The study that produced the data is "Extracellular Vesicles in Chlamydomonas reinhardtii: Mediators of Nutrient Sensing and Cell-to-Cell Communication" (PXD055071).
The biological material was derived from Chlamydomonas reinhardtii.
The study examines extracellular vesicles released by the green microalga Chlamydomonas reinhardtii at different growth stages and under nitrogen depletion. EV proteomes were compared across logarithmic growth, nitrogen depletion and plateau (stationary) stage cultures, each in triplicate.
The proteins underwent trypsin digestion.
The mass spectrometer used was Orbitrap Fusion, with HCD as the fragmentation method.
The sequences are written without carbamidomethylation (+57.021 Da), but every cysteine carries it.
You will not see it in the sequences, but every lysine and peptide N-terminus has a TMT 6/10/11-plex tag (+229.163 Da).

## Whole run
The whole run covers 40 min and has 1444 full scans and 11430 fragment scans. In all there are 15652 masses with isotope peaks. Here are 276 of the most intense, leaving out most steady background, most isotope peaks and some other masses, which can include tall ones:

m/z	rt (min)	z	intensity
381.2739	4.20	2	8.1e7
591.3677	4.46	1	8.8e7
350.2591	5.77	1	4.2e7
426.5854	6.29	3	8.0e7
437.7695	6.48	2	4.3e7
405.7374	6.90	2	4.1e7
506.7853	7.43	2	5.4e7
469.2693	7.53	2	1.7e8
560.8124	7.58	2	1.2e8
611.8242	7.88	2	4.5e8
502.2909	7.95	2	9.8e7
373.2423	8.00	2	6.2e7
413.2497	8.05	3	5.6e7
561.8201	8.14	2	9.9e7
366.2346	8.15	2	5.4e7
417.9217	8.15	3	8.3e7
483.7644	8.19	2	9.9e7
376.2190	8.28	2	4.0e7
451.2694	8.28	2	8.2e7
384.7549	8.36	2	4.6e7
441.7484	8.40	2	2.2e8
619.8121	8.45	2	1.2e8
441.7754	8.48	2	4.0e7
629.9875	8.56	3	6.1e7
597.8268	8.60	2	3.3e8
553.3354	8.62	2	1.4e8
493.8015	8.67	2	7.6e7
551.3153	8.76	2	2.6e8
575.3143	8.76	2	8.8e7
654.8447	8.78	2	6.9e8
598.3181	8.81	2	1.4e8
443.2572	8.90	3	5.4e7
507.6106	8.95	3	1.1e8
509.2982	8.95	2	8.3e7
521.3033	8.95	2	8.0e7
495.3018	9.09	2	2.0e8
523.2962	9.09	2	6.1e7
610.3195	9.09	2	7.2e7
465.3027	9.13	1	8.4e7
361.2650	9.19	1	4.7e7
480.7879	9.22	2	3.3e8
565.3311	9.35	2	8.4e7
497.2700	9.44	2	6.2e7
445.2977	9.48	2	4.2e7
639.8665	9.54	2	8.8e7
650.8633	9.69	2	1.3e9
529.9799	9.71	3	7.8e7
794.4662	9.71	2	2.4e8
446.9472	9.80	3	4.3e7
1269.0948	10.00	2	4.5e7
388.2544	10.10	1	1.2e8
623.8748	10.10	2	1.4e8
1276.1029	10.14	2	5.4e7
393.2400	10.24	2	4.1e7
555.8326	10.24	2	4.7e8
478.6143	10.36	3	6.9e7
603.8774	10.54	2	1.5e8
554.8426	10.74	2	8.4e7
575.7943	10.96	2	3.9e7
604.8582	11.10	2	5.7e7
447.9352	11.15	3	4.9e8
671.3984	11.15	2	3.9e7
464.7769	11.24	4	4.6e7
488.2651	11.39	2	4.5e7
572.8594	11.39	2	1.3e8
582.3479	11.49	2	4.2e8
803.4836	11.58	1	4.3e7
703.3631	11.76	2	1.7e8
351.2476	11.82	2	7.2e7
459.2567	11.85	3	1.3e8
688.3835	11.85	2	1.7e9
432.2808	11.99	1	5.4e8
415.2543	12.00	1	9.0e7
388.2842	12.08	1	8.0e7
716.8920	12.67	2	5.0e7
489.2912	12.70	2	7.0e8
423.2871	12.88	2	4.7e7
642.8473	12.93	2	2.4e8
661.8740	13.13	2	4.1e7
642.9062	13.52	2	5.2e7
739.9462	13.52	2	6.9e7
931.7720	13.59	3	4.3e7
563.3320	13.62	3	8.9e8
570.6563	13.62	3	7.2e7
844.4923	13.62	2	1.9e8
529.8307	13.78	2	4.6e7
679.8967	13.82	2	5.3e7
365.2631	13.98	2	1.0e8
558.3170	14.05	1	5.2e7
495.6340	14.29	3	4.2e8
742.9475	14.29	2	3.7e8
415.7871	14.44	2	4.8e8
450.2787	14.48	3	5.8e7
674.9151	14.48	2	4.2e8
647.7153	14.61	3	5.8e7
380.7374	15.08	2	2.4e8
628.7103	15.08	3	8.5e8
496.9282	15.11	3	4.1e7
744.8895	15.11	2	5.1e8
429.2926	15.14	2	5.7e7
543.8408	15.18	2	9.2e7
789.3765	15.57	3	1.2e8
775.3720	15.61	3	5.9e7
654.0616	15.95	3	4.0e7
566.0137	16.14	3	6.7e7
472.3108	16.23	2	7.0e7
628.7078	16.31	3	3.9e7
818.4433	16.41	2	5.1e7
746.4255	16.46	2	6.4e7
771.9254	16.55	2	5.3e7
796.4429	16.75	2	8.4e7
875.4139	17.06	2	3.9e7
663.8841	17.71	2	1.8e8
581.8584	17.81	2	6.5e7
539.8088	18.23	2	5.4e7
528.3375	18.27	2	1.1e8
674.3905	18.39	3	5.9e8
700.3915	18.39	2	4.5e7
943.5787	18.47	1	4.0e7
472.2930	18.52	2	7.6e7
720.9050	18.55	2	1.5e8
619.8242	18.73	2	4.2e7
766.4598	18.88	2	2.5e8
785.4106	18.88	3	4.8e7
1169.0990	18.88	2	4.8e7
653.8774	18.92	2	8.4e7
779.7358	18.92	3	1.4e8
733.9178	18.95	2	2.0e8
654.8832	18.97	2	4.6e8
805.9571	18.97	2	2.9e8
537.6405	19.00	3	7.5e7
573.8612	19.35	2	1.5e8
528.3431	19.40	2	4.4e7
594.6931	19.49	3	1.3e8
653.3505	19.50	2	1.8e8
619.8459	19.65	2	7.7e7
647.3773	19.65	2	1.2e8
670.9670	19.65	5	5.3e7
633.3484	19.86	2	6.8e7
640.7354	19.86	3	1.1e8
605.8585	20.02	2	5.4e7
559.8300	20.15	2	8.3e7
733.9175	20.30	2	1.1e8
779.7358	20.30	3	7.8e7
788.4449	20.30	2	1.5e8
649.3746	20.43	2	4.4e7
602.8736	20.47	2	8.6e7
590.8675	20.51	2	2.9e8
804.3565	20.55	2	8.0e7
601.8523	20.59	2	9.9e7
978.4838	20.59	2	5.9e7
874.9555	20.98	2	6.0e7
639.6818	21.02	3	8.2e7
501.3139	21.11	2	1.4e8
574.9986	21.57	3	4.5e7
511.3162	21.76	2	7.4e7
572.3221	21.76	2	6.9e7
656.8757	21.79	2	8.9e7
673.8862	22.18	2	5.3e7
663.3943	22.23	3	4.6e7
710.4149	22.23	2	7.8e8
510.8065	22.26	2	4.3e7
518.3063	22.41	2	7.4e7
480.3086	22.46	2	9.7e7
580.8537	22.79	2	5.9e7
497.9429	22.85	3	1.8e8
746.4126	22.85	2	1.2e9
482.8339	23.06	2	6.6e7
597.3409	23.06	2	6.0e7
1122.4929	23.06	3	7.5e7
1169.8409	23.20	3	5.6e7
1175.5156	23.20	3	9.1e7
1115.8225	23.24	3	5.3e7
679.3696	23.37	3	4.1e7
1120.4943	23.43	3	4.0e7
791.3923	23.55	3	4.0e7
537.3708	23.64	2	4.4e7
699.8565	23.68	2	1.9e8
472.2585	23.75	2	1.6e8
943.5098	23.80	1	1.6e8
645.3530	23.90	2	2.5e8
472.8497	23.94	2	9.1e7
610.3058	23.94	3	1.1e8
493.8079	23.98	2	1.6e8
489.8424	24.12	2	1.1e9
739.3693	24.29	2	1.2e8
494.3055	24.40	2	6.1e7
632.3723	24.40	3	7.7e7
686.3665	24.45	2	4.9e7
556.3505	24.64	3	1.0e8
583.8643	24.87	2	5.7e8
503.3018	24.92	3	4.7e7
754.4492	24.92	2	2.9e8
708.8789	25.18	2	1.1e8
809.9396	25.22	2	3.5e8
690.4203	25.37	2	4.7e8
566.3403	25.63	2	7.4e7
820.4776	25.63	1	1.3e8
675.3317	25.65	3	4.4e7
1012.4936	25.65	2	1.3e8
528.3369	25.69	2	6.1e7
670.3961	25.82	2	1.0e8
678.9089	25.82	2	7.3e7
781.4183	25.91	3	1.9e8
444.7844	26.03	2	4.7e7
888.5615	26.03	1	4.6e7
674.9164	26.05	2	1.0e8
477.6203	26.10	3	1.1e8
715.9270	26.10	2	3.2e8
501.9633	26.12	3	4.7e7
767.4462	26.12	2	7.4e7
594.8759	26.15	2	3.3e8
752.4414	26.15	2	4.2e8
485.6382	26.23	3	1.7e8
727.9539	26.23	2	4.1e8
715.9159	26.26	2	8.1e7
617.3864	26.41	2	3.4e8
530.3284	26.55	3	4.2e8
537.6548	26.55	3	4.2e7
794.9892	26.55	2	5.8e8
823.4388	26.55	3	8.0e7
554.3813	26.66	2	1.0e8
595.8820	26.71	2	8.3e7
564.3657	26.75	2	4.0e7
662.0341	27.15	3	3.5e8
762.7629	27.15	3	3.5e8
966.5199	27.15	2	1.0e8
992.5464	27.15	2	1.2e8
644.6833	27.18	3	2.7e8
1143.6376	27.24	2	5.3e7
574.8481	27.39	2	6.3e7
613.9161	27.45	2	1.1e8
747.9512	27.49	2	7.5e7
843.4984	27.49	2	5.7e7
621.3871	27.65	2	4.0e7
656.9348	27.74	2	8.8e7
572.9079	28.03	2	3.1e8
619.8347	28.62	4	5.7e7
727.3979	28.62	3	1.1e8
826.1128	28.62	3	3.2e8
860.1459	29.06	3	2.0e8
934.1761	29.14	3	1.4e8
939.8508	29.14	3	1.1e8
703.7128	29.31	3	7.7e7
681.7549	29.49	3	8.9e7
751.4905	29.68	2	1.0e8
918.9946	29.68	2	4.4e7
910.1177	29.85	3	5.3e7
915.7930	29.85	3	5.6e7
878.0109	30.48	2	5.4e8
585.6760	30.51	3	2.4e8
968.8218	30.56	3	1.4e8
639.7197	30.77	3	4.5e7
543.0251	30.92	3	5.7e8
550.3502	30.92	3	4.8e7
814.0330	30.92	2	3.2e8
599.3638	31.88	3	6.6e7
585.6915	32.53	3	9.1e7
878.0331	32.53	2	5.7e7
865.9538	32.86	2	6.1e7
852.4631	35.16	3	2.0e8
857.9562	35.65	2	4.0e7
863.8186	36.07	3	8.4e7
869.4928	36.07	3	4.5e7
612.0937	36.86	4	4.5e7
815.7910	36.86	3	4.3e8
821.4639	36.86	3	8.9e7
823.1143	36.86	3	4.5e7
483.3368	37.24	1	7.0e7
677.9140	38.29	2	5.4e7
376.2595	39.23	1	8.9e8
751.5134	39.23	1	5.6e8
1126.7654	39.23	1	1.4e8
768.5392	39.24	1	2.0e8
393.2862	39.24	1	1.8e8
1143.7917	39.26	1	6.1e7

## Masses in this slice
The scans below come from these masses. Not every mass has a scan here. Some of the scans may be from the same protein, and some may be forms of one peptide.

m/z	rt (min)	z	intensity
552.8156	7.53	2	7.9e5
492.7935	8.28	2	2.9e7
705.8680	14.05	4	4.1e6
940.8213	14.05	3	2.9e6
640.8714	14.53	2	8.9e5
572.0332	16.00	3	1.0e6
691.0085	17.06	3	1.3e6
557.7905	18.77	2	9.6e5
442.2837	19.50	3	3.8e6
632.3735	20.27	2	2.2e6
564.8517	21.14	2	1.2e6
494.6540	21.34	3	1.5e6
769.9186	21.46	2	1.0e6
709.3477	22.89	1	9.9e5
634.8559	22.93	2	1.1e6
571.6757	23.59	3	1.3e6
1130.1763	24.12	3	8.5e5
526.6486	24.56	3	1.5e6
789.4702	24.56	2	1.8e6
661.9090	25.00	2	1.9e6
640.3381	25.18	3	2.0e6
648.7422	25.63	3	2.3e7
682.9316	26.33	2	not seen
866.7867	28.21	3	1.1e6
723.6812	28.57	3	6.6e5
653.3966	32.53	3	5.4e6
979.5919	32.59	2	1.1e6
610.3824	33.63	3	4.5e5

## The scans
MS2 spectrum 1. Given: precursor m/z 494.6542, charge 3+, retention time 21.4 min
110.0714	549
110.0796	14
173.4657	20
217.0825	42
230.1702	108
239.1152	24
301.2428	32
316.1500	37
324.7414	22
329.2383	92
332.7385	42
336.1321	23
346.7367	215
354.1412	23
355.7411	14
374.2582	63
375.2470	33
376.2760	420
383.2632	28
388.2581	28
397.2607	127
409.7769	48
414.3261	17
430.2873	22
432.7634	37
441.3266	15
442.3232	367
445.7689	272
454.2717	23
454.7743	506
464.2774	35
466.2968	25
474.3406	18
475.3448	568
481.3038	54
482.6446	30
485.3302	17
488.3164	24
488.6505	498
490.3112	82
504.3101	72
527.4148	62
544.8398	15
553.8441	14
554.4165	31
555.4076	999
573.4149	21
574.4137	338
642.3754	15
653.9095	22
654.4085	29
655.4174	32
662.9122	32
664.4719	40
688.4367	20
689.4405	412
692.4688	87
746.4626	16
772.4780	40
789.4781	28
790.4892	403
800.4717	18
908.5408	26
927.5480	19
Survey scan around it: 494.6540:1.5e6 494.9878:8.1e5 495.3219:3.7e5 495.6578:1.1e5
Annotated peaks: imm(H) (110.0714), int TD (217.0825), tag ion (230.1702), int HT (239.1152), a1 (301.2428), int TDV (316.1500), b1 (329.2383), int HTD-H2O (336.1321), b4++ (346.7367), int HTD (354.1412), y1 (376.2760), b5-H2O++ (388.2581), b5++ (397.2607), a2 (414.3261), b2 (442.3232), b6-H2O++ (445.7689), b6++ (454.7743), y6++ (464.2774), y2 (475.3448), precursor-H2O+++ (488.6505), b7++ (504.3101), a3 (527.4148), b8-H2O++ (544.8398), b8++ (553.8441), b3 (555.4076), y3 (574.4137), a4 (664.4719), y4 (689.4405), b4 (692.4688), y5-H2O (772.4780), y5 (790.4892), b6 (908.5408), y6 (927.5480)
Potential peptides:
#1 VLLHTDVVK	0.99

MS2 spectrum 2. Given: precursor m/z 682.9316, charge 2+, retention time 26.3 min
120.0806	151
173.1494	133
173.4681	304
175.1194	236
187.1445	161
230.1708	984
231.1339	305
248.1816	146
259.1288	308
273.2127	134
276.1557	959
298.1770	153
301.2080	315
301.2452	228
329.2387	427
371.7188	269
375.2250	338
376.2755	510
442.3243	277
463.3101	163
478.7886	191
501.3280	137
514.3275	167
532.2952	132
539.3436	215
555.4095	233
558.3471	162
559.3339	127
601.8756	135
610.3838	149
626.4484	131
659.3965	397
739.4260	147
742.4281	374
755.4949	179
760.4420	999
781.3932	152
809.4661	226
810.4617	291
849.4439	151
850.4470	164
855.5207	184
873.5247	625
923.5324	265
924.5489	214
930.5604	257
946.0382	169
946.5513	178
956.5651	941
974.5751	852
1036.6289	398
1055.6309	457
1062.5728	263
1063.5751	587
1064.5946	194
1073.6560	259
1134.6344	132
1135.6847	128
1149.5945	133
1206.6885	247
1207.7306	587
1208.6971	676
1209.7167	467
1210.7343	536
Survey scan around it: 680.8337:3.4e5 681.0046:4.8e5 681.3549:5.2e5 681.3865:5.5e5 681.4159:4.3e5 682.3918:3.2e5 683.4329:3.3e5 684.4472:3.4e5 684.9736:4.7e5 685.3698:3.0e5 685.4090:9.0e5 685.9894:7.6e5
Annotated peaks: tag ion (230.1708), a1 (301.2452), b1 (329.2387), y1 (376.2755), b2 (442.3243), y2 (539.3436), b3 (555.4095), y3 (610.3838), b4 (626.4484), y4 (739.4260), b5 (755.4949), y5 (810.4617), y6 (923.5324), y7 (1036.6289)
Potential peptides:
#1 VLLAEAYK	0.99

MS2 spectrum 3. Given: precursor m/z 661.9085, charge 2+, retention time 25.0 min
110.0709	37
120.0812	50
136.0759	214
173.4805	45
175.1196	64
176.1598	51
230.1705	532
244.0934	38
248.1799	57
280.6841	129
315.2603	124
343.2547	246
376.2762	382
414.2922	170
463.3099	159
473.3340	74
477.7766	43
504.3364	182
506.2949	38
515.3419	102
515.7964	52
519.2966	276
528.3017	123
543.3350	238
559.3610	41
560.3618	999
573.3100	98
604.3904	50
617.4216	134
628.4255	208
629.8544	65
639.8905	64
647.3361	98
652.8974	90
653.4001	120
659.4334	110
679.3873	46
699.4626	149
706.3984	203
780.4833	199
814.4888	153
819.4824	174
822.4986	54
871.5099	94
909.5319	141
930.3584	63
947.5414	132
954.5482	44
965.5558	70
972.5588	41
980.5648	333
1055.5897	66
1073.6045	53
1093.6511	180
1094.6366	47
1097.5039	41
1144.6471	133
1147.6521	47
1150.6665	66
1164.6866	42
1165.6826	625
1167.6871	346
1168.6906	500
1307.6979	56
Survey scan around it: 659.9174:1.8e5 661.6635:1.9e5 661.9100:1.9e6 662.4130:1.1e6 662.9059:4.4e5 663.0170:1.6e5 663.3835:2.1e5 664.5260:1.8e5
Annotated peaks: imm(Y) (136.0759), tag ion (230.1705), a1 (315.2603), b1 (343.2547), y1 (376.2762), b2 (414.2922), y2 (504.3364), a3 (515.3419), b3 (543.3350), y3 (617.4216), precursor-H2O++ (652.8974), precursor-NH3++ (653.4001), b4 (706.3984), y4 (780.4833), b5 (819.4824), y5 (909.5319), b6 (947.5414), y6 (980.5648)
Potential peptides:
#1 LAEYLQK	0.99

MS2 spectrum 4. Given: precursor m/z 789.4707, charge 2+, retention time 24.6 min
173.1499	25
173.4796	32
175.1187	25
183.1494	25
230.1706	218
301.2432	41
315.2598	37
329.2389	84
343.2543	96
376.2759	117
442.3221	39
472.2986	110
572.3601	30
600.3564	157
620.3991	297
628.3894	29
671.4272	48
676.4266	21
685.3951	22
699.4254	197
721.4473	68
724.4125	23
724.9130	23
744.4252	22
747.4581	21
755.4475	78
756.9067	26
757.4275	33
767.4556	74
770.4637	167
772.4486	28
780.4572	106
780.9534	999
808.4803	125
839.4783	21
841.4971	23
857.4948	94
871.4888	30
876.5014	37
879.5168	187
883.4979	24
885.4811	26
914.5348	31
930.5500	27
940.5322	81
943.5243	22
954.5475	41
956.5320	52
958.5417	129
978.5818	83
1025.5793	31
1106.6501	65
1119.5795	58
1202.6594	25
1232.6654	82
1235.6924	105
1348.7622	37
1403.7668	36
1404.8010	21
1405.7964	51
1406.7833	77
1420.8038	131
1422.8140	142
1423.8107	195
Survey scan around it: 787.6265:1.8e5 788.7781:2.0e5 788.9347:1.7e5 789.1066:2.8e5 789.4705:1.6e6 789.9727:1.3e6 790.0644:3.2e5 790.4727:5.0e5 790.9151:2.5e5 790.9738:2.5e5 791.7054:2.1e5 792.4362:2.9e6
Annotated peaks: tag ion (230.1706), a1 (315.2598), b1 (343.2543), y1 (376.2759), b2 (472.2986), a3 (572.3601), b3 (600.3564), y3 (620.3991), a4 (671.4272), b4 (699.4254), y4 (721.4473), b5 (770.4637), precursor-NH3++ (780.9534), y5 (808.4803), b6-H2O (839.4783), b6 (857.4948), y6 (879.5168), a7 (930.5500), b7-H2O (940.5322), b7 (958.5417), y7 (978.5818), y8 (1106.6501), b9 (1202.6594), y9 (1235.6924)
Potential peptides:
#1 LEQVASTPFK	0.99

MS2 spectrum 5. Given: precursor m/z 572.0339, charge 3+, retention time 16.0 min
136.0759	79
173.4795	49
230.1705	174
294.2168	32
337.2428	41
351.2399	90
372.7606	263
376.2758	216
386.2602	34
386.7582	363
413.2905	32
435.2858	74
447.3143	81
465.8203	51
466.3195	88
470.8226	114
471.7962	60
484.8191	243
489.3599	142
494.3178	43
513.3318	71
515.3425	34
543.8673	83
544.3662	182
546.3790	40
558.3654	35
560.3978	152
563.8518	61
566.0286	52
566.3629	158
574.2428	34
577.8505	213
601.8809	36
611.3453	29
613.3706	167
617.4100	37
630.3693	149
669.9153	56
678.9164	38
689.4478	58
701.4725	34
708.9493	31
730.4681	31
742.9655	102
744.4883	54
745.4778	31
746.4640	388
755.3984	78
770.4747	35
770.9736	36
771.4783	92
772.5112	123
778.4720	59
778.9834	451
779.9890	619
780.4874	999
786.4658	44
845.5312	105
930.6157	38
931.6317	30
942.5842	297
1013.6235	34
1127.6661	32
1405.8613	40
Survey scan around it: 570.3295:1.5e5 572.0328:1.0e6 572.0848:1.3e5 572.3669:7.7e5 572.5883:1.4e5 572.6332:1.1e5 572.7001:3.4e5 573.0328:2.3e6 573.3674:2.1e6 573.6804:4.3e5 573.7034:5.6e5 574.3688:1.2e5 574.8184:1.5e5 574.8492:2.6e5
Annotated peaks: tag ion (230.1705), b1++ (294.2168), b2++ (351.2399), y1 (376.2758), b3++ (386.7582), b4++ (435.2858), y7++ (471.7962), b5++ (484.8191), y2 (489.3599), b6++ (513.3318), y3 (560.3978), precursor-H2O+++ (566.0286), precursor-NH3+++ (566.3629), b7++ (577.8505), b8++ (613.3706), b9++ (669.9153), y4 (689.4478), b2 (701.4725), y5 (746.4640), b3 (772.5112), y6 (845.5312), y7 (942.5842), y8 (1013.6235), y9 (1127.6661)
Potential peptides:
#1 KNAPVGEALK	0.99

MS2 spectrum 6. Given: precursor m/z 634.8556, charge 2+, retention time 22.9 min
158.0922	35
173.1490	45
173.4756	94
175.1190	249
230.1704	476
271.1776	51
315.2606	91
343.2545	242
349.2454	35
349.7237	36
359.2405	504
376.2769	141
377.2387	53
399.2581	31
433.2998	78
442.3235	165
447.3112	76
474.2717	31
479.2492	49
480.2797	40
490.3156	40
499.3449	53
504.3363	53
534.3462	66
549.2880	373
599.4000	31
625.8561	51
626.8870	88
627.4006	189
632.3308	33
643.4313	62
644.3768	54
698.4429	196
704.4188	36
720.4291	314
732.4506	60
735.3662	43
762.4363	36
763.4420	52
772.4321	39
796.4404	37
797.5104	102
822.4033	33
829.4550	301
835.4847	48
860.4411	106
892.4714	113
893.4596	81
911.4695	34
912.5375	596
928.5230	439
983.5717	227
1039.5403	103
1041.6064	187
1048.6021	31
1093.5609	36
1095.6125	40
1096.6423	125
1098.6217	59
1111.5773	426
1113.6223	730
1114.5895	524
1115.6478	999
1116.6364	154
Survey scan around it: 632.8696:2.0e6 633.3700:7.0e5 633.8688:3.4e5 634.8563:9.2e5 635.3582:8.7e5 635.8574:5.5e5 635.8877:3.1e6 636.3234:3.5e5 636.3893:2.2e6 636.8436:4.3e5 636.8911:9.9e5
Annotated peaks: tag ion (230.1704), a1 (349.2454), y1 (376.2769), b1 (377.2387), y2 (447.3112), y3 (534.3462), b3 (549.2880), precursor-H2O++ (625.8561), y4 (720.4291), b4 (735.3662), b5 (822.4033), y6 (892.4714)
Potential peptides:
#1 FGDWSAK	0.90

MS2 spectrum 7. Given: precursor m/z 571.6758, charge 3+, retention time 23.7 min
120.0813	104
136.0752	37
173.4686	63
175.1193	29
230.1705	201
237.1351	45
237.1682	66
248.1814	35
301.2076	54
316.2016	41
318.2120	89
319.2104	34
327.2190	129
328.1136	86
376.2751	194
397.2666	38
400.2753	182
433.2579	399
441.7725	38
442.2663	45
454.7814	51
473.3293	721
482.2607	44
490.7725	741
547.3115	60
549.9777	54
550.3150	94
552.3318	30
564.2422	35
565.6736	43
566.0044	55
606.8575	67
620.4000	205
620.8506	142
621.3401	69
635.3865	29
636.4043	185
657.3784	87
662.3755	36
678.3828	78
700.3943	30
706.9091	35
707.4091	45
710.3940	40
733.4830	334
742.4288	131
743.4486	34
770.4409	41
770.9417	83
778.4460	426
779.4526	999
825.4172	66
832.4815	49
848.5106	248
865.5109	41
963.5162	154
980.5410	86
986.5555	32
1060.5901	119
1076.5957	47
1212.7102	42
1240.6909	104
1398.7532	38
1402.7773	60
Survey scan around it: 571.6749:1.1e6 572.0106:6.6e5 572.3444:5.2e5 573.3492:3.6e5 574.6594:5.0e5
Annotated peaks: imm(F) (120.0813), tag ion (230.1705), y2++ (237.1682), b1 (301.2076), b4-H2O++ (318.2120), b4++ (327.2190), int PDD (328.1136), y1 (376.2751), b2 (400.2753), b6++ (433.2579), y2 (473.3293), b7-NH3++ (482.2607), b7++ (490.7725), b8++ (547.3115), precursor-H2O+++ (565.6736), precursor-NH3+++ (566.0044), y3 (620.4000), b9++ (620.8506), b4-NH3 (636.4043), y9++ (657.3784), y10++ (706.9091), y10++ isotope (707.4091), y4 (733.4830), y5 (848.5106), b6 (865.5109), b7 (980.5410), y7 (1060.5901), b8-NH3 (1076.5957), b9 (1240.6909)
Potential peptides:
#1 AVPRPDDIFPK	0.99

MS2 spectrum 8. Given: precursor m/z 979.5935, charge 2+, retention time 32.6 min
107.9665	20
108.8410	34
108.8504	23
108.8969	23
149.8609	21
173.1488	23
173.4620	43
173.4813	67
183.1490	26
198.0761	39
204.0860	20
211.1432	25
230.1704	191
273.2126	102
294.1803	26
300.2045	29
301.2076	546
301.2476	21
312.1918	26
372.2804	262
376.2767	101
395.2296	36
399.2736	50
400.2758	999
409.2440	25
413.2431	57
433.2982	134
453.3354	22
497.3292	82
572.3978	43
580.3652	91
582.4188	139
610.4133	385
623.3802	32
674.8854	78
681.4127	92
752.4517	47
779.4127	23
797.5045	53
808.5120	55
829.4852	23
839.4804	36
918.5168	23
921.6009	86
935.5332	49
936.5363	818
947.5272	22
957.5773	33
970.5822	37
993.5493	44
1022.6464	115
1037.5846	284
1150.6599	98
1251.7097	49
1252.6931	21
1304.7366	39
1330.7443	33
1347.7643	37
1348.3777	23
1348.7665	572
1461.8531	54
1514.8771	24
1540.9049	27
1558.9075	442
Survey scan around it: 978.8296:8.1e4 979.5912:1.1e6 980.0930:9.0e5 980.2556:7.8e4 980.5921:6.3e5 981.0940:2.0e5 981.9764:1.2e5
Annotated peaks: int PL-CO (183.1490), int PL (211.1432), tag ion (230.1704), a1 (273.2126), int LPT-H2O (294.1803), b1 (301.2076), int LPT (312.1918), a2 (372.2804), y1 (376.2767), b2 (400.2758), int PLPT (409.2440), int PTLT (413.2431), y2 (433.2982), b3 (497.3292), y3 (580.3652), a4 (582.4188), b4 (610.4133), int PLPTLT (623.3802), y11++ (674.8854), y4 (681.4127), y5 (752.4517), b6 (808.5120), y14++ (829.4852), y6 (839.4804), y7-H2O (918.5168), b7 (921.6009), y7 (936.5363), precursor-H2O++ (970.5822), b8 (1022.6464), y8 (1037.5846), y9 (1150.6599), y10 (1251.7097), y11 (1348.7665), y12 (1461.8531), y13-H2O (1540.9049), y13 (1558.9075)
Potential peptides:
#1 AVPLPTLTPSATFGK	0.99

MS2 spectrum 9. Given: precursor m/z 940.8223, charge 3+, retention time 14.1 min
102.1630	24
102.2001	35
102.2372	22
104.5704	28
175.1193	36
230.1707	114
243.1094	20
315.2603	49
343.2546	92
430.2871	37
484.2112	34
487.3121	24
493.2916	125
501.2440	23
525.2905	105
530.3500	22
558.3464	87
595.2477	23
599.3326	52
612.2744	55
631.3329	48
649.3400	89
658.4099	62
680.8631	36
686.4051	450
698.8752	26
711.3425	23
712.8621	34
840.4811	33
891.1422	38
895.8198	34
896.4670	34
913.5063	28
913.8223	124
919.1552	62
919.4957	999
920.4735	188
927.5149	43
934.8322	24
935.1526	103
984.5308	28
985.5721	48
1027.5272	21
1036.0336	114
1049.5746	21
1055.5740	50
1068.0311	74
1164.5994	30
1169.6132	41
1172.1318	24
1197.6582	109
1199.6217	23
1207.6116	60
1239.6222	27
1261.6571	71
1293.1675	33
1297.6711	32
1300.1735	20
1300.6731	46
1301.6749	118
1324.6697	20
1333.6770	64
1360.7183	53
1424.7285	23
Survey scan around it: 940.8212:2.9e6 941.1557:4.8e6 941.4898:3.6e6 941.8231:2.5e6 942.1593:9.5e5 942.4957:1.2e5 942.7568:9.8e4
Annotated peaks: y1 (175.1193), tag ion (230.1707), int GAN (243.1094), a1 (315.2603), b1 (343.2546), b2 (430.2871), b3 (487.3121), y6-CH4SO++ (493.2916), y6++ (525.2905), a4 (530.3500), b4 (558.3464), y8-CH4SO++ (599.3326), y8++ (631.3329), a5 (658.4099), y9-CH4SO++ (680.8631), b5 (686.4051), y9++ (712.8621), b7 (840.4811), precursor-CH4SO+++ (919.4957), b8 (927.5149), precursor-NH3+++ (935.1526), b9 (984.5308), y6-CH4SO (985.5721), y17-CH4SO++ (1036.0336), y6 (1049.5746), b10 (1055.5740), y17++ (1068.0311), y7 (1164.5994), b11 (1169.6132), y8-CH4SO (1197.6582), y8 (1261.6571), b12 (1297.6711), y9-CH4SO (1360.7183), y9 (1424.7285)
Potential peptides:
#1 ISGAQPGSGANQVYPDKQNM(ox)QR	0.99

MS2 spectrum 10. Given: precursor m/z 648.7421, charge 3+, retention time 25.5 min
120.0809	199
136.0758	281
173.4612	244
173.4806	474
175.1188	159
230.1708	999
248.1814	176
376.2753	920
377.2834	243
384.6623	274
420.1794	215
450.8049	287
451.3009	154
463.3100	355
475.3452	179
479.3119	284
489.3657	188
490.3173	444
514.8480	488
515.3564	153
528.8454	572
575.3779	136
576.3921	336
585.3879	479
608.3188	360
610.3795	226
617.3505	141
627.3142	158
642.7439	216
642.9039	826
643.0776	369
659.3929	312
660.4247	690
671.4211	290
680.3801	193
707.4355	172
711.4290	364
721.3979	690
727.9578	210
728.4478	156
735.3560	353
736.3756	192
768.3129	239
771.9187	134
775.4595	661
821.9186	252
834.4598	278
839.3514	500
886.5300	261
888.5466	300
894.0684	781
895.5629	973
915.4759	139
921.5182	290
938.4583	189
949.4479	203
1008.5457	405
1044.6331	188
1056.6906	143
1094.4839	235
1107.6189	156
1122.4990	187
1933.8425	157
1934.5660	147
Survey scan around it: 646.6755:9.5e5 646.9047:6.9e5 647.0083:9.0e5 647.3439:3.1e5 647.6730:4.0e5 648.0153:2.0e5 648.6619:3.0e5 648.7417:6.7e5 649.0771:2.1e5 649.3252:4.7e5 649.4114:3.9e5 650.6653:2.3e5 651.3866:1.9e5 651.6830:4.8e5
Annotated peaks: tag ion (230.1708), y1 (376.2753), b4++ (450.8049), b5++ (479.3119), y2 (490.3173), b6++ (528.8454), b7-H2O++ (576.3921), b7++ (585.3879), precursor-H2O+++ (642.7439), b8++ (642.9039), precursor-NH3+++ (643.0776), y4 (660.4247), b9++ (671.4211), b10++ (727.9578), y5 (775.4595), y6 (888.5466), y8 (1044.6331), b6 (1056.6906)
Potential peptides:
#1 AKIEGVIDGINK	0.99

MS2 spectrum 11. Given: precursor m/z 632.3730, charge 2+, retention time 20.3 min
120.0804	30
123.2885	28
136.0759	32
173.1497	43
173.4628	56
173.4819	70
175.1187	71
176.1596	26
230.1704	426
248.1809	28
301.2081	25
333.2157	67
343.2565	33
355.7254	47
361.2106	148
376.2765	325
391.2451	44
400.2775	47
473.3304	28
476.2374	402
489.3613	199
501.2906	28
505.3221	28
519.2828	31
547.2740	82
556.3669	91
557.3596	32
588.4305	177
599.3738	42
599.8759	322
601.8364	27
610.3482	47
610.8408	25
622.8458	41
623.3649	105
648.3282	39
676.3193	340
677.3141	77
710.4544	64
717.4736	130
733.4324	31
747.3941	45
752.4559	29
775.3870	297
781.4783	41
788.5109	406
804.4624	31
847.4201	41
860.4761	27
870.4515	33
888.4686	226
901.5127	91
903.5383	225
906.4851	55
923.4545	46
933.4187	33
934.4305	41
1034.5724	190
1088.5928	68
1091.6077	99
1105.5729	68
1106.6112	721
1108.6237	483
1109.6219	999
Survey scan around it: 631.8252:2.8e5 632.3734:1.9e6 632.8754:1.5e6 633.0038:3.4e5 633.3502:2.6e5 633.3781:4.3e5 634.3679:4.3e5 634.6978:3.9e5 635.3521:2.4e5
Annotated peaks: tag ion (230.1704), a1 (333.2157), b1 (361.2106), y1 (376.2765), b2 (476.2374), y2 (489.3613), a3 (519.2828), b3 (547.2740), y3 (588.4305), precursor-H2O++ (623.3649), a4 (648.3282), b4 (676.3193), y4 (717.4736), a5 (747.3941), b5 (775.3870), y5 (788.5109), a6 (860.4761), b6 (888.4686), y6 (903.5383)
Potential peptides:
#1 MDAEVLK	0.99

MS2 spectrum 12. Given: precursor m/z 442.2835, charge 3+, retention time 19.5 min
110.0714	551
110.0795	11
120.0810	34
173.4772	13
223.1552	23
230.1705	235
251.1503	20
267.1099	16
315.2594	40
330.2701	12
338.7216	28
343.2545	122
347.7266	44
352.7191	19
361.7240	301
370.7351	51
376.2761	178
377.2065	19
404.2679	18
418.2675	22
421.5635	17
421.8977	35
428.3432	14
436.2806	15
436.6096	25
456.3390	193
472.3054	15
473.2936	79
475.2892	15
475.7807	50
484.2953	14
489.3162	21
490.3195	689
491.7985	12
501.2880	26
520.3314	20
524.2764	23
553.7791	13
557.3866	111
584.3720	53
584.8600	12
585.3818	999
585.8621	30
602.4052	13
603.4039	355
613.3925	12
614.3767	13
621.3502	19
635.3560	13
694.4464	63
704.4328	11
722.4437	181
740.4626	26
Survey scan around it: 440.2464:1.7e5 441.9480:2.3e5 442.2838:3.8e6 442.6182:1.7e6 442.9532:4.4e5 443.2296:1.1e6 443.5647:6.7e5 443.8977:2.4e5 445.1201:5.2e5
Annotated peaks: imm(H) (110.0714), int HL-CO (223.1552), tag ion (230.1705), int HL (251.1503), int EH (267.1099), a1 (315.2594), b1 (343.2545), b4-H2O++ (352.7191), b4++ (361.7240), y4++ (370.7351), y1 (376.2761), b5++ (418.2675), a2 (428.3432), precursor-H2O+++ (436.2806), precursor-NH3+++ (436.6096), b2 (456.3390), y2-H2O (472.3054), y2-NH3 (473.2936), b6++ (475.2892), y2 (490.3195), y6++ (491.7985), a3 (557.3866), b3 (585.3818), y3 (603.4039), a4 (694.4464), b4-H2O (704.4328), b4 (722.4437), y4 (740.4626)
Potential peptides:
#1 ILEHLNK	0.99

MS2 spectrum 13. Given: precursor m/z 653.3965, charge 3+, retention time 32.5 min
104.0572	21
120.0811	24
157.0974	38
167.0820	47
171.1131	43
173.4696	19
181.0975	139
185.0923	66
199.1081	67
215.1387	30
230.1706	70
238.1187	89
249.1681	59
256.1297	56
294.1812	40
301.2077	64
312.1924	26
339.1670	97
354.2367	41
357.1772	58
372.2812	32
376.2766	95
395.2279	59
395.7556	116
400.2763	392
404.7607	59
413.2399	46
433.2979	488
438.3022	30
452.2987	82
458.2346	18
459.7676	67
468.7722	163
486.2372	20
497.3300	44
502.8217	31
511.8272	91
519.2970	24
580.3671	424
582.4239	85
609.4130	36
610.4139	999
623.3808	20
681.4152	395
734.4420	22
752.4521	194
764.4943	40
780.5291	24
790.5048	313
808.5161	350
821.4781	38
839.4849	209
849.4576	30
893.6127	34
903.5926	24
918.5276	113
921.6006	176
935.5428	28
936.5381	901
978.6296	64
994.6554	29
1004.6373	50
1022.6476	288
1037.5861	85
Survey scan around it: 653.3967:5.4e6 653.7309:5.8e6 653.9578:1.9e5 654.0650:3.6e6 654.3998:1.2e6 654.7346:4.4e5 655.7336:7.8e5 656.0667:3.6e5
Same neutral mass as scan 8, at another charge and at about the same time. The peaks in common include that scan's y1, y2, y3, y4, y5, y6, y7 and y8.
Annotated peaks: imm(F) (120.0811), int PS-CO (157.0974), int PS-H2O (167.0820), int PT-CO (171.1131), int PT-H2O (181.0975), int PS (185.0923), int PT (199.1081), int TL (215.1387), tag ion (230.1706), int PSA-H2O (238.1187), int PSA (256.1297), int LPT-H2O (294.1812), b1 (301.2077), int LPT (312.1924), int TPSA (357.1772), a2 (372.2812), y1 (376.2766), b2 (400.2763), int PTLT (413.2399), y2 (433.2979), y7-H2O++ (459.7676), y7++ (468.7722), b3 (497.3300), y8++ (519.2970), y3 (580.3671), b4 (610.4139), int PLPTLT (623.3808), y4 (681.4152), y5-H2O (734.4420), y5 (752.4521), b6-H2O (790.5048), b6 (808.5161), y6-H2O (821.4781), y6 (839.4849), b7-H2O (903.5926), y7-H2O (918.5276), b7 (921.6006), y7 (936.5381), a8 (994.6554), b8-H2O (1004.6373), b8 (1022.6476), y8 (1037.5861)
Potential peptides:
#1 AVPLPTLTPSATFGK	0.99

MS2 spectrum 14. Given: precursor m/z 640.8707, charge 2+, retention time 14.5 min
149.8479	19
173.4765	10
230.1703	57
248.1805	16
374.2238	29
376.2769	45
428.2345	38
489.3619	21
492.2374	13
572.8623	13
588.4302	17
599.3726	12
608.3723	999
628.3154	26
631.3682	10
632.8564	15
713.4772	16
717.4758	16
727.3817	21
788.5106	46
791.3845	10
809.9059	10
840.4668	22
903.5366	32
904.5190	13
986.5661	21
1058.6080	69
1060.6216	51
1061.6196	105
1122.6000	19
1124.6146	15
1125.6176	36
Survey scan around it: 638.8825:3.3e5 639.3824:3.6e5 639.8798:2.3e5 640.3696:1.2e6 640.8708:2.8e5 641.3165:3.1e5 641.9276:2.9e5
Annotated peaks: tag ion (230.1703), y1 (376.2769), b2-CH4SO (428.2345), y2 (489.3619), b2 (492.2374), y3 (588.4302), precursor-CH4SO++ (608.3723), b4-CH4SO (628.3154), precursor-H2O++ (631.3682), y4 (717.4758), b5-CH4SO (727.3817), y5 (788.5106), b5 (791.3845), b6-CH4SO (840.4668), y6 (903.5366)
Potential peptides:
#1 M(ox)DAEVLK selected as M+1	0.90

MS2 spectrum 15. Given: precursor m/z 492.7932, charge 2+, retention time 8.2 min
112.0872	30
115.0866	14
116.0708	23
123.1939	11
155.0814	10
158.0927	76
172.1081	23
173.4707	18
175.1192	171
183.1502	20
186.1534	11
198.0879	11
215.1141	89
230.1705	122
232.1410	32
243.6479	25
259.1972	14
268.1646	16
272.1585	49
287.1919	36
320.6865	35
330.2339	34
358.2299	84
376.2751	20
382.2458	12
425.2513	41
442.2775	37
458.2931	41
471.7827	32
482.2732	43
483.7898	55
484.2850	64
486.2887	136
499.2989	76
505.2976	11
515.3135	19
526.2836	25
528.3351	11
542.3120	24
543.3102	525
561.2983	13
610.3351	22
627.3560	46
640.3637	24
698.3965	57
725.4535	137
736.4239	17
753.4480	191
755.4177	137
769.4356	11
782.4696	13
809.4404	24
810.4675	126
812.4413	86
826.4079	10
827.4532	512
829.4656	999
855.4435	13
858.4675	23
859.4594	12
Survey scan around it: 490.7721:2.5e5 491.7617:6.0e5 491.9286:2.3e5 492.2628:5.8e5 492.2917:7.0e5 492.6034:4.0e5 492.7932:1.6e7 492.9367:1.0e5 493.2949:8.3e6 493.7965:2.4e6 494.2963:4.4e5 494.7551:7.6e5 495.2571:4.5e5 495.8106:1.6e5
Annotated peaks: imm(R-NH3) (112.0872), int GP (155.0814), y1-NH3 (158.0927), y1 (175.1192), y2-NH3 (215.1141), tag ion (230.1705), y2 (232.1410), a1 (259.1972), int GPL (268.1646), b1 (287.1919), a2 (330.2339), b2 (358.2299), y4-NH3 (425.2513), y4 (442.2775), a3 (458.2931), y5-NH3 (482.2732), precursor-H2O++ (483.7898), precursor-NH3++ (484.2850), b3 (486.2887), y5 (499.2989), a4 (515.3135), b4-NH3 (526.2836), b4 (543.3102), y6-NH3 (610.3351), y6 (627.3560), b5 (640.3637), y7 (698.3965), a6 (725.4535), b6-NH3 (736.4239), b6 (753.4480), a7 (782.4696), b7 (810.4675)
Potential peptides:
#1 GAQGPLGR	0.99

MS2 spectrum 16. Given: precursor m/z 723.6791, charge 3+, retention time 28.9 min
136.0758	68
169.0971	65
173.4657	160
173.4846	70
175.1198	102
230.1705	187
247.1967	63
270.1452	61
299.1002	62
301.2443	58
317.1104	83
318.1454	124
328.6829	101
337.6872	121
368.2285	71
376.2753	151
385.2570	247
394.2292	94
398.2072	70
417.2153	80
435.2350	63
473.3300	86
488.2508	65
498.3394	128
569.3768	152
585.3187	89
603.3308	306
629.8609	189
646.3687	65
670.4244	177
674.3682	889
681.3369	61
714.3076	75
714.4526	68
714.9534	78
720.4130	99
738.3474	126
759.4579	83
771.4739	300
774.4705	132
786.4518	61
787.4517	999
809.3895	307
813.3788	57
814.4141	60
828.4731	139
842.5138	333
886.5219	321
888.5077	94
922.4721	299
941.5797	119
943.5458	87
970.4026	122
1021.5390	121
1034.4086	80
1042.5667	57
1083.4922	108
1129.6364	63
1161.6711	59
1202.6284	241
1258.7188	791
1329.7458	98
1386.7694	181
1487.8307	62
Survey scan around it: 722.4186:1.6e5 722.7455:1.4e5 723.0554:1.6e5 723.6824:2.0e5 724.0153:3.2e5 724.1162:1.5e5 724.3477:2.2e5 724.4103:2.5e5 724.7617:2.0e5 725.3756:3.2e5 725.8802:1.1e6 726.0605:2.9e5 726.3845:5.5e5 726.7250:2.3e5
Annotated peaks: imm(Y) (136.0758), y1 (175.1198), tag ion (230.1705), y3 (435.2350), y5-CH4SO (681.3369), b4 (738.3474), b5 (809.3895), b6 (922.4721), y7-CH4SO (970.4026), b7 (1021.5390), y7 (1034.4086), y8-CH4SO (1083.4922)
Potential peptides:
#1 SYEEALVLCEYM(ox)PYR selected as M+1	0.70

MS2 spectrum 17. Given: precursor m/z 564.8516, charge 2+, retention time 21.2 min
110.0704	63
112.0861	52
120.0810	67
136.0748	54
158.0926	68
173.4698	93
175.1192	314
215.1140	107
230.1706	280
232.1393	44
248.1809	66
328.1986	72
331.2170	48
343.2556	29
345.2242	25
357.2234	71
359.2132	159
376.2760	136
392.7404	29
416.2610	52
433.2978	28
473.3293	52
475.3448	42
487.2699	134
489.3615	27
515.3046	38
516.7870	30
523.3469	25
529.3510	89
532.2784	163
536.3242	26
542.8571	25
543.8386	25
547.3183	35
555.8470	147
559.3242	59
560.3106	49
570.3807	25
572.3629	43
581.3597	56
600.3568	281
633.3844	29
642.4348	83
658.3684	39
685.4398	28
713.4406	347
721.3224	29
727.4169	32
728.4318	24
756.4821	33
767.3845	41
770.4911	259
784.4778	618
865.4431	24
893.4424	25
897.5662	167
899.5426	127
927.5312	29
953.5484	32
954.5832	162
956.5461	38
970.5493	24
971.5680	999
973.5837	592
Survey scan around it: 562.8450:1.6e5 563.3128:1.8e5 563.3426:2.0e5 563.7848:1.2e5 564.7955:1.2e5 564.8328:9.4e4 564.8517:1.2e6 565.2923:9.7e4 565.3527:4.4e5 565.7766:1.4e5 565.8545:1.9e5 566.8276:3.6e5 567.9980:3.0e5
Annotated peaks: imm(R-NH3) (112.0861), y1-NH3 (158.0926), y1 (175.1192), y2-NH3 (215.1140), tag ion (230.1706), y2 (232.1393), y3-NH3 (328.1986), a1 (331.2170), y3 (345.2242), b1 (359.2132), y4 (416.2610), b2 (487.2699), y5 (529.3510), precursor-H2O++ (555.8470), a3 (572.3629), b3 (600.3568), y6 (642.4348), b4 (713.4406), a5 (756.4821), y7 (770.4911), b5 (784.4778), b6 (897.5662), b7 (954.5832)
Potential peptides:
#1 EQLLAIGR	0.98

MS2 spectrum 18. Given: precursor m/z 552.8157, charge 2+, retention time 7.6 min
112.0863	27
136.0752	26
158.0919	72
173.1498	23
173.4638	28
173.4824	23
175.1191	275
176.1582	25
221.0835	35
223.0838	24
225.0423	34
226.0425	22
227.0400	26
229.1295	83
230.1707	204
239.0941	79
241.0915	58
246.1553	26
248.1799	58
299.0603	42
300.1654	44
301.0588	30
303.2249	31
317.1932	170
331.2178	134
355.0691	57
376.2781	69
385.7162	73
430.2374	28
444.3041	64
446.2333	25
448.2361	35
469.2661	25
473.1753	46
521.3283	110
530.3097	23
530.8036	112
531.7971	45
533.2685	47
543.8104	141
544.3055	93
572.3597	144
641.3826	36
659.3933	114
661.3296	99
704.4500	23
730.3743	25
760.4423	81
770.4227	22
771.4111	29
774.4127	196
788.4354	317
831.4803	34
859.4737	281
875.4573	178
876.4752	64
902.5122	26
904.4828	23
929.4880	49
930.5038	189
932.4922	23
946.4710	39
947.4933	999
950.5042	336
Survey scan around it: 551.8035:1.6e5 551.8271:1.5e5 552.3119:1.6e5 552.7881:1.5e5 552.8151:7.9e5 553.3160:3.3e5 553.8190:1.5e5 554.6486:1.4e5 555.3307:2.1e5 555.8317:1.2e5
Annotated peaks: imm(R-NH3) (112.0863), y1-NH3 (158.0919), y1 (175.1191), y2-NH3 (229.1295), tag ion (230.1707), y2 (246.1553), y3-NH3 (300.1654), a1 (303.2249), y3 (317.1932), b1 (331.2178), b2 (444.3041), y4 (446.2333), y5 (533.2685), precursor-H2O++ (543.8104), precursor-NH3++ (544.3055), b3 (572.3597), b4-H2O (641.3826), b4 (659.3933), y6 (661.3296), a5 (760.4423), b5-H2O (770.4227), b5-NH3 (771.4111), y7 (774.4127), b5 (788.4354), a6 (831.4803), b6 (859.4737), a7 (902.5122), b7 (930.5038)
Potential peptides:
#1 TLQSEAAR	0.99

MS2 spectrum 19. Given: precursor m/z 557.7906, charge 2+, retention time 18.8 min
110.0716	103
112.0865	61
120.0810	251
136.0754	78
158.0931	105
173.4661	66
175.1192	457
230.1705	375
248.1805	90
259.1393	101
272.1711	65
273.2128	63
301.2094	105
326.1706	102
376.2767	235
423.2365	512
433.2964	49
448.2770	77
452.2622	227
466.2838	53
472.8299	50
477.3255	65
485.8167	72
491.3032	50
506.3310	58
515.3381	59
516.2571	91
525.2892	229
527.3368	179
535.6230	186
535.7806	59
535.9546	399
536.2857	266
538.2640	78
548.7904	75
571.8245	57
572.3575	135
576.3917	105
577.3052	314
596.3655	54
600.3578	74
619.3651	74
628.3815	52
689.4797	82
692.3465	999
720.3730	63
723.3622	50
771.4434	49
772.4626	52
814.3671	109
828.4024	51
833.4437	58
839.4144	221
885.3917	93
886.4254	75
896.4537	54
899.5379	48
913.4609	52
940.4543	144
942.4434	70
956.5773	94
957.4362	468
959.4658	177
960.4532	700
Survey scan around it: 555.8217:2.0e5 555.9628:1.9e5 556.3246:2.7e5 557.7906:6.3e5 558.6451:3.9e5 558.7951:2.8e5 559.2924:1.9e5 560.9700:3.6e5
Annotated peaks: imm(R-NH3) (112.0865), imm(F) (120.0810), y1-NH3 (158.0931), y1 (175.1192), tag ion (230.1705), y2-NH3 (259.1393), a1 (273.2128), b1 (301.2094), y3 (423.2365), b2 (448.2770), y4 (538.2640), precursor-H2O++ (548.7904), b4 (692.3465), y6 (814.3671), b5 (839.4144), b6 (940.4543)
Potential peptides:
#1 AFEDFTR	0.99

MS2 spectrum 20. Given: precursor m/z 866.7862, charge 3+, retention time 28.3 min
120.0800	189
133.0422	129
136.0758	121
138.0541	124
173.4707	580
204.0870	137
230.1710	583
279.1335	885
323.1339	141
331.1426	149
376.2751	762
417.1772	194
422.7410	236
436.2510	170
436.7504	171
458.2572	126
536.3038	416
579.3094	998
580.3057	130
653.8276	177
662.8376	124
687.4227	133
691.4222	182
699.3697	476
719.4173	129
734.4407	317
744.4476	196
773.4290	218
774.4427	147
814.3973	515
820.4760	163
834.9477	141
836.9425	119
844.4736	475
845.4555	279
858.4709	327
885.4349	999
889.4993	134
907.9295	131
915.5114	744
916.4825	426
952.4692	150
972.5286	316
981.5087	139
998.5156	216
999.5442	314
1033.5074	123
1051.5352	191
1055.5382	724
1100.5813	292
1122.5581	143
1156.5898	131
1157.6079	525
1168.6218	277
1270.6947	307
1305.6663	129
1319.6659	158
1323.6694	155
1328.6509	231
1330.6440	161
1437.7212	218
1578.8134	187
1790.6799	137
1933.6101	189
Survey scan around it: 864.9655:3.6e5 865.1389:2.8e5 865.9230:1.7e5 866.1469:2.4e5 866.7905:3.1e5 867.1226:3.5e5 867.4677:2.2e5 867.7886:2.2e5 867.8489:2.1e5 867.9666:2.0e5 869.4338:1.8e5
Annotated peaks: imm(C(cam)) (133.0422), imm(Y) (136.0758), tag ion (230.1710), int GIC (331.1426), y1 (376.2751), y2 (536.3038), y3 (699.3697), b5 (773.4290), y4 (814.3973), b6 (844.4736), y5 (885.4349), b7 (915.5114), b8 (972.5286), y6 (998.5156), y7 (1055.5382), b9 (1100.5813), b10 (1157.6079), y8 (1168.6218), b11 (1270.6947), y9 (1328.6509)
Potential peptides:
#1 LSQTNAAGQGICLGIADYCK	0.99

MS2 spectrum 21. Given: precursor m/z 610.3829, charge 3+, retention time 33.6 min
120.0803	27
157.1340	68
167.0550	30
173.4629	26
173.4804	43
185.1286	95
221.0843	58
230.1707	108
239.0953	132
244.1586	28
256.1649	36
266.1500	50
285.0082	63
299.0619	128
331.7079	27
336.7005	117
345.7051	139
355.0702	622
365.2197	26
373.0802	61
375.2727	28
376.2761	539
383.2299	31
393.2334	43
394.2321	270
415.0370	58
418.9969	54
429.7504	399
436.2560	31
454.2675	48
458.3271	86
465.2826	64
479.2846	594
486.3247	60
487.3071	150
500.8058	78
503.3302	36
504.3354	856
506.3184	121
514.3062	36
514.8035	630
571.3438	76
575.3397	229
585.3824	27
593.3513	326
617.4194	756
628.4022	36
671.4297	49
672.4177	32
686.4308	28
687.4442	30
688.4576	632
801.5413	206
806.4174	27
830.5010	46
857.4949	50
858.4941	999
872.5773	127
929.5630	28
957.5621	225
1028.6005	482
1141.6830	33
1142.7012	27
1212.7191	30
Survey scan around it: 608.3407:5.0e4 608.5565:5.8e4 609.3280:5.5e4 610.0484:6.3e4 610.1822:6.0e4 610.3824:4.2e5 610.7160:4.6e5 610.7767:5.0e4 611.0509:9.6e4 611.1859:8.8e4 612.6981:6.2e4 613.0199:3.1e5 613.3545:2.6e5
Annotated peaks: int AL-CO (157.1340), int AL (185.1286), tag ion (230.1707), y2-NH3++ (244.1586), int ALA (256.1649), int PPA (266.1500), int PPAV (365.2197), y1 (376.2761), b1 (393.2334), int PPAVA (436.2560), y7++ (486.3247), y2-NH3 (487.3071), y2 (504.3354), b2 (506.3184), b3-H2O (575.3397), b3 (593.3513), y3 (617.4194), y4-NH3 (671.4297), y4 (688.4576), y5 (801.5413), a6 (830.5010), b6 (858.4941), y6 (872.5773), a7 (929.5630), b7 (957.5621), b8 (1028.6005), b9 (1141.6830), b10 (1212.7191)
Potential peptides:
#1 YISPPAVALALQK	0.99

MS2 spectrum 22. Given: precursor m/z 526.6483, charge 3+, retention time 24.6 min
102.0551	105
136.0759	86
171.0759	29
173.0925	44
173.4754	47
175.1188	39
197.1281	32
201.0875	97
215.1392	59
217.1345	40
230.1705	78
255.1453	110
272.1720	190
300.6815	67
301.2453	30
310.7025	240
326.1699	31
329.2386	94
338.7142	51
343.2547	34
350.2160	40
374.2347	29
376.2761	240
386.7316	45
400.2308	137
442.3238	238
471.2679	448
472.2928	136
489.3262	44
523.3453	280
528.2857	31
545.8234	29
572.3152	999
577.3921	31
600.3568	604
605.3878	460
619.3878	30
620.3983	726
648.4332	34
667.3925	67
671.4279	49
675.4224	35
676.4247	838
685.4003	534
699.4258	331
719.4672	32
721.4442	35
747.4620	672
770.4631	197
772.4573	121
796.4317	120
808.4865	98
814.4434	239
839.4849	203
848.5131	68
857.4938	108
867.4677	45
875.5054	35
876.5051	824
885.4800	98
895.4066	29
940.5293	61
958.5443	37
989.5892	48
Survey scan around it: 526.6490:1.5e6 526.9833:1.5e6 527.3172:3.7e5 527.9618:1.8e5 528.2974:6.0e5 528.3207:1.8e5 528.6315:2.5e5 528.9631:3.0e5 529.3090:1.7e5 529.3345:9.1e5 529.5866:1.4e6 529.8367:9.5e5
The same neutral mass as scan 4, in a different charge state and at about the same time. The peaks in common include scan 4's b3, b4, b5, b6, b7, y1, y3 and y4.
Annotated peaks: imm(E) (102.0551), tag ion (230.1705), y3++ (310.7025), b1 (343.2547), y1 (376.2761), b2 (472.2928), y2 (523.3453), b3 (600.3568), y3 (620.3983), a4 (671.4279), b4 (699.4258), y4 (721.4442), b5 (770.4631), b6-H2O (839.4849), b6 (857.4938), b7-H2O (940.5293), b7 (958.5443)
Potential peptides:
#1 LEQVASTPFK	0.99

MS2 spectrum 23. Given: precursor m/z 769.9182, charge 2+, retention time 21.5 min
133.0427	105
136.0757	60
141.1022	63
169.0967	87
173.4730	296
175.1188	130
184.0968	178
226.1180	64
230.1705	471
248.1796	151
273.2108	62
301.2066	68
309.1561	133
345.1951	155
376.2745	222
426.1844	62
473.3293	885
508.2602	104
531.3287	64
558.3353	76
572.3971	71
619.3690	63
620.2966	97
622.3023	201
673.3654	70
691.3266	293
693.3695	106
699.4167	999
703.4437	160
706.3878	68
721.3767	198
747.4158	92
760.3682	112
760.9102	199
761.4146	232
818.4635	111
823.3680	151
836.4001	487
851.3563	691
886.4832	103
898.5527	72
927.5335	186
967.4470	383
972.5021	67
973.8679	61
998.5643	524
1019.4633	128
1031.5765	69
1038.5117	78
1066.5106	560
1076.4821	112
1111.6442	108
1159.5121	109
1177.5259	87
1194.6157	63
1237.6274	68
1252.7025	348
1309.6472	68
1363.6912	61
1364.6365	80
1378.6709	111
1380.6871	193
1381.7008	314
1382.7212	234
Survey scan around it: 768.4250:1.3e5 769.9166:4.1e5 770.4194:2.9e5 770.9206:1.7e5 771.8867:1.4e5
Annotated peaks: imm(Y) (136.0757), tag ion (230.1705), b1 (345.1951), y1 (376.2745), y2 (473.3293), b2 (508.2602), y3 (572.3971), b3 (622.3023), y4 (703.4437), b4 (721.3767), precursor-H2O++ (760.9102), precursor-NH3++ (761.4146), y5 (818.4635), b5 (836.4001), b6 (967.4470), y7 (1031.5765), a7 (1038.5117), b7 (1066.5106)
Potential peptides:
#1 DYNVDMVPK	0.99

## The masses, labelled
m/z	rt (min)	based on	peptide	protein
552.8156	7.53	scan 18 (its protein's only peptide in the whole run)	TLQSEAAR	t-SNARE coiled-coil homology domain-containing protein (A0A2K3E5E3) (rests on one peptide)
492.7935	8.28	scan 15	GAQGPLGR	Uncharacterized protein (A0A2K3E810)
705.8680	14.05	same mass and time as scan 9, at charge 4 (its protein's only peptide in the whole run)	ISGAQPGSGANQVYPDKQNM(ox)QR	Uncharacterized protein (A0A2K3DMU7) (rests on one peptide)
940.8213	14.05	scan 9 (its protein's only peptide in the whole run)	ISGAQPGSGANQVYPDKQNM(ox)QR	Uncharacterized protein (A0A2K3DMU7) (rests on one peptide)
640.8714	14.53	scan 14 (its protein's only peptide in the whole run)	M(ox)DAEVLK selected as M+1	Large ribosomal subunit protein uL18 C-terminal eukaryotes domain-containing protein (A8HP55) (rests on one peptide)
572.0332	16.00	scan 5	KNAPVGEALK	CBS domain-containing protein (A8J5B8)
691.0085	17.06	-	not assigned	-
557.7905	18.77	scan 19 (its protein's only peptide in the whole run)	AFEDFTR	microtubule-severing ATPase (A0A2K3CST1) (rests on one peptide)
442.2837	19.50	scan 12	ILEHLNK	Obg-like ATPase 1 (A8I495)
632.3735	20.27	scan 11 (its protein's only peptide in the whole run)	MDAEVLK	Large ribosomal subunit protein uL18 C-terminal eukaryotes domain-containing protein (A8HP55) (rests on one peptide)
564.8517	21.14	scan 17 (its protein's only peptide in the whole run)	EQLLAIGR	Uncharacterized protein (A0A2K3DCF1) (rests on one peptide)
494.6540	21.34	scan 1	VLLHTDVVK	Guanosine nucleotide diphosphate dissociation inhibitor (A8J146)
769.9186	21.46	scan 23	DYNVDMVPK	Guanosine nucleotide diphosphate dissociation inhibitor (A8J146)
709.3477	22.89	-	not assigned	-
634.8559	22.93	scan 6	FGDWSAK	Obg-like ATPase 1 (A8I495)
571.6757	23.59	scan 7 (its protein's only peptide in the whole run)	AVPRPDDIFPK	Peptidase M14 domain-containing protein (A8JB30) (rests on one peptide)
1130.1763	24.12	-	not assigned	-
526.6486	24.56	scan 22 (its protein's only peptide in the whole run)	LEQVASTPFK	asparagine--tRNA ligase (A0A2K3DYJ4) (rests on one peptide)
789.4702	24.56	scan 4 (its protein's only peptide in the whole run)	LEQVASTPFK	asparagine--tRNA ligase (A0A2K3DYJ4) (rests on one peptide)
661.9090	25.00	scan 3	LAEYLQK	Uncharacterized protein (A0A2K3E6D4)
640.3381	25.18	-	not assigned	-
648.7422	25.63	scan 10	AKIEGVIDGINK	Obg-like ATPase 1 (A8I495)
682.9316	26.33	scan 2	VLLAEAYK	Uncharacterized protein (A0A2K3E6D4)
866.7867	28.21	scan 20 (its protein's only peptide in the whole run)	LSQTNAAGQGICLGIADYCK	Pherophorin domain-containing protein (A0A2K3E1Q2) (rests on one peptide)
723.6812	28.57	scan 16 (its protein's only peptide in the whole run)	SYEEALVLCEYM(ox)PYR selected as M+1 (uncertain)	ERY2, if the peptide is right (rests on one peptide)
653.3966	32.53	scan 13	AVPLPTLTPSATFGK	CBS domain-containing protein (A8J5B8)
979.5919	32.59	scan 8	AVPLPTLTPSATFGK	CBS domain-containing protein (A8J5B8)
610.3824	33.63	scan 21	YISPPAVALALQK	Uncharacterized protein (A0A2K3E810)

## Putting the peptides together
- Scans 1 and 23: 2 peptides of Guanosine nucleotide diphosphate dissociation inhibitor (CHLRE_09g388467v5, A8J146). These scans cover residues 70-78 and 89-97 of its 442 residues.
- Scans 2 and 3: 2 peptides of Uncharacterized protein (CHLRE_01g024950v5, A0A2K3E6D4). These scans cover residues 49-55 and 523-530 of its 828 residues.
- Scans 5, 8 and 13: 2 peptides of CBS domain-containing protein (CHLRE_12g528000v5, A8J5B8). These scans cover residues 36-45 and 319-333 of its 409 residues.
- Scans 6, 10 and 12: 3 peptides of Obg-like ATPase 1 (CHLRE_02g104900v5, A8I495). These scans cover residues 157-168, 188-194 and 200-206 of its 391 residues.
- Scans 15 and 21: 2 peptides of Uncharacterized protein (CHLRE_01g050700v5, A0A2K3E810). These scans cover residues 171-183 and 458-465 of its 504 residues.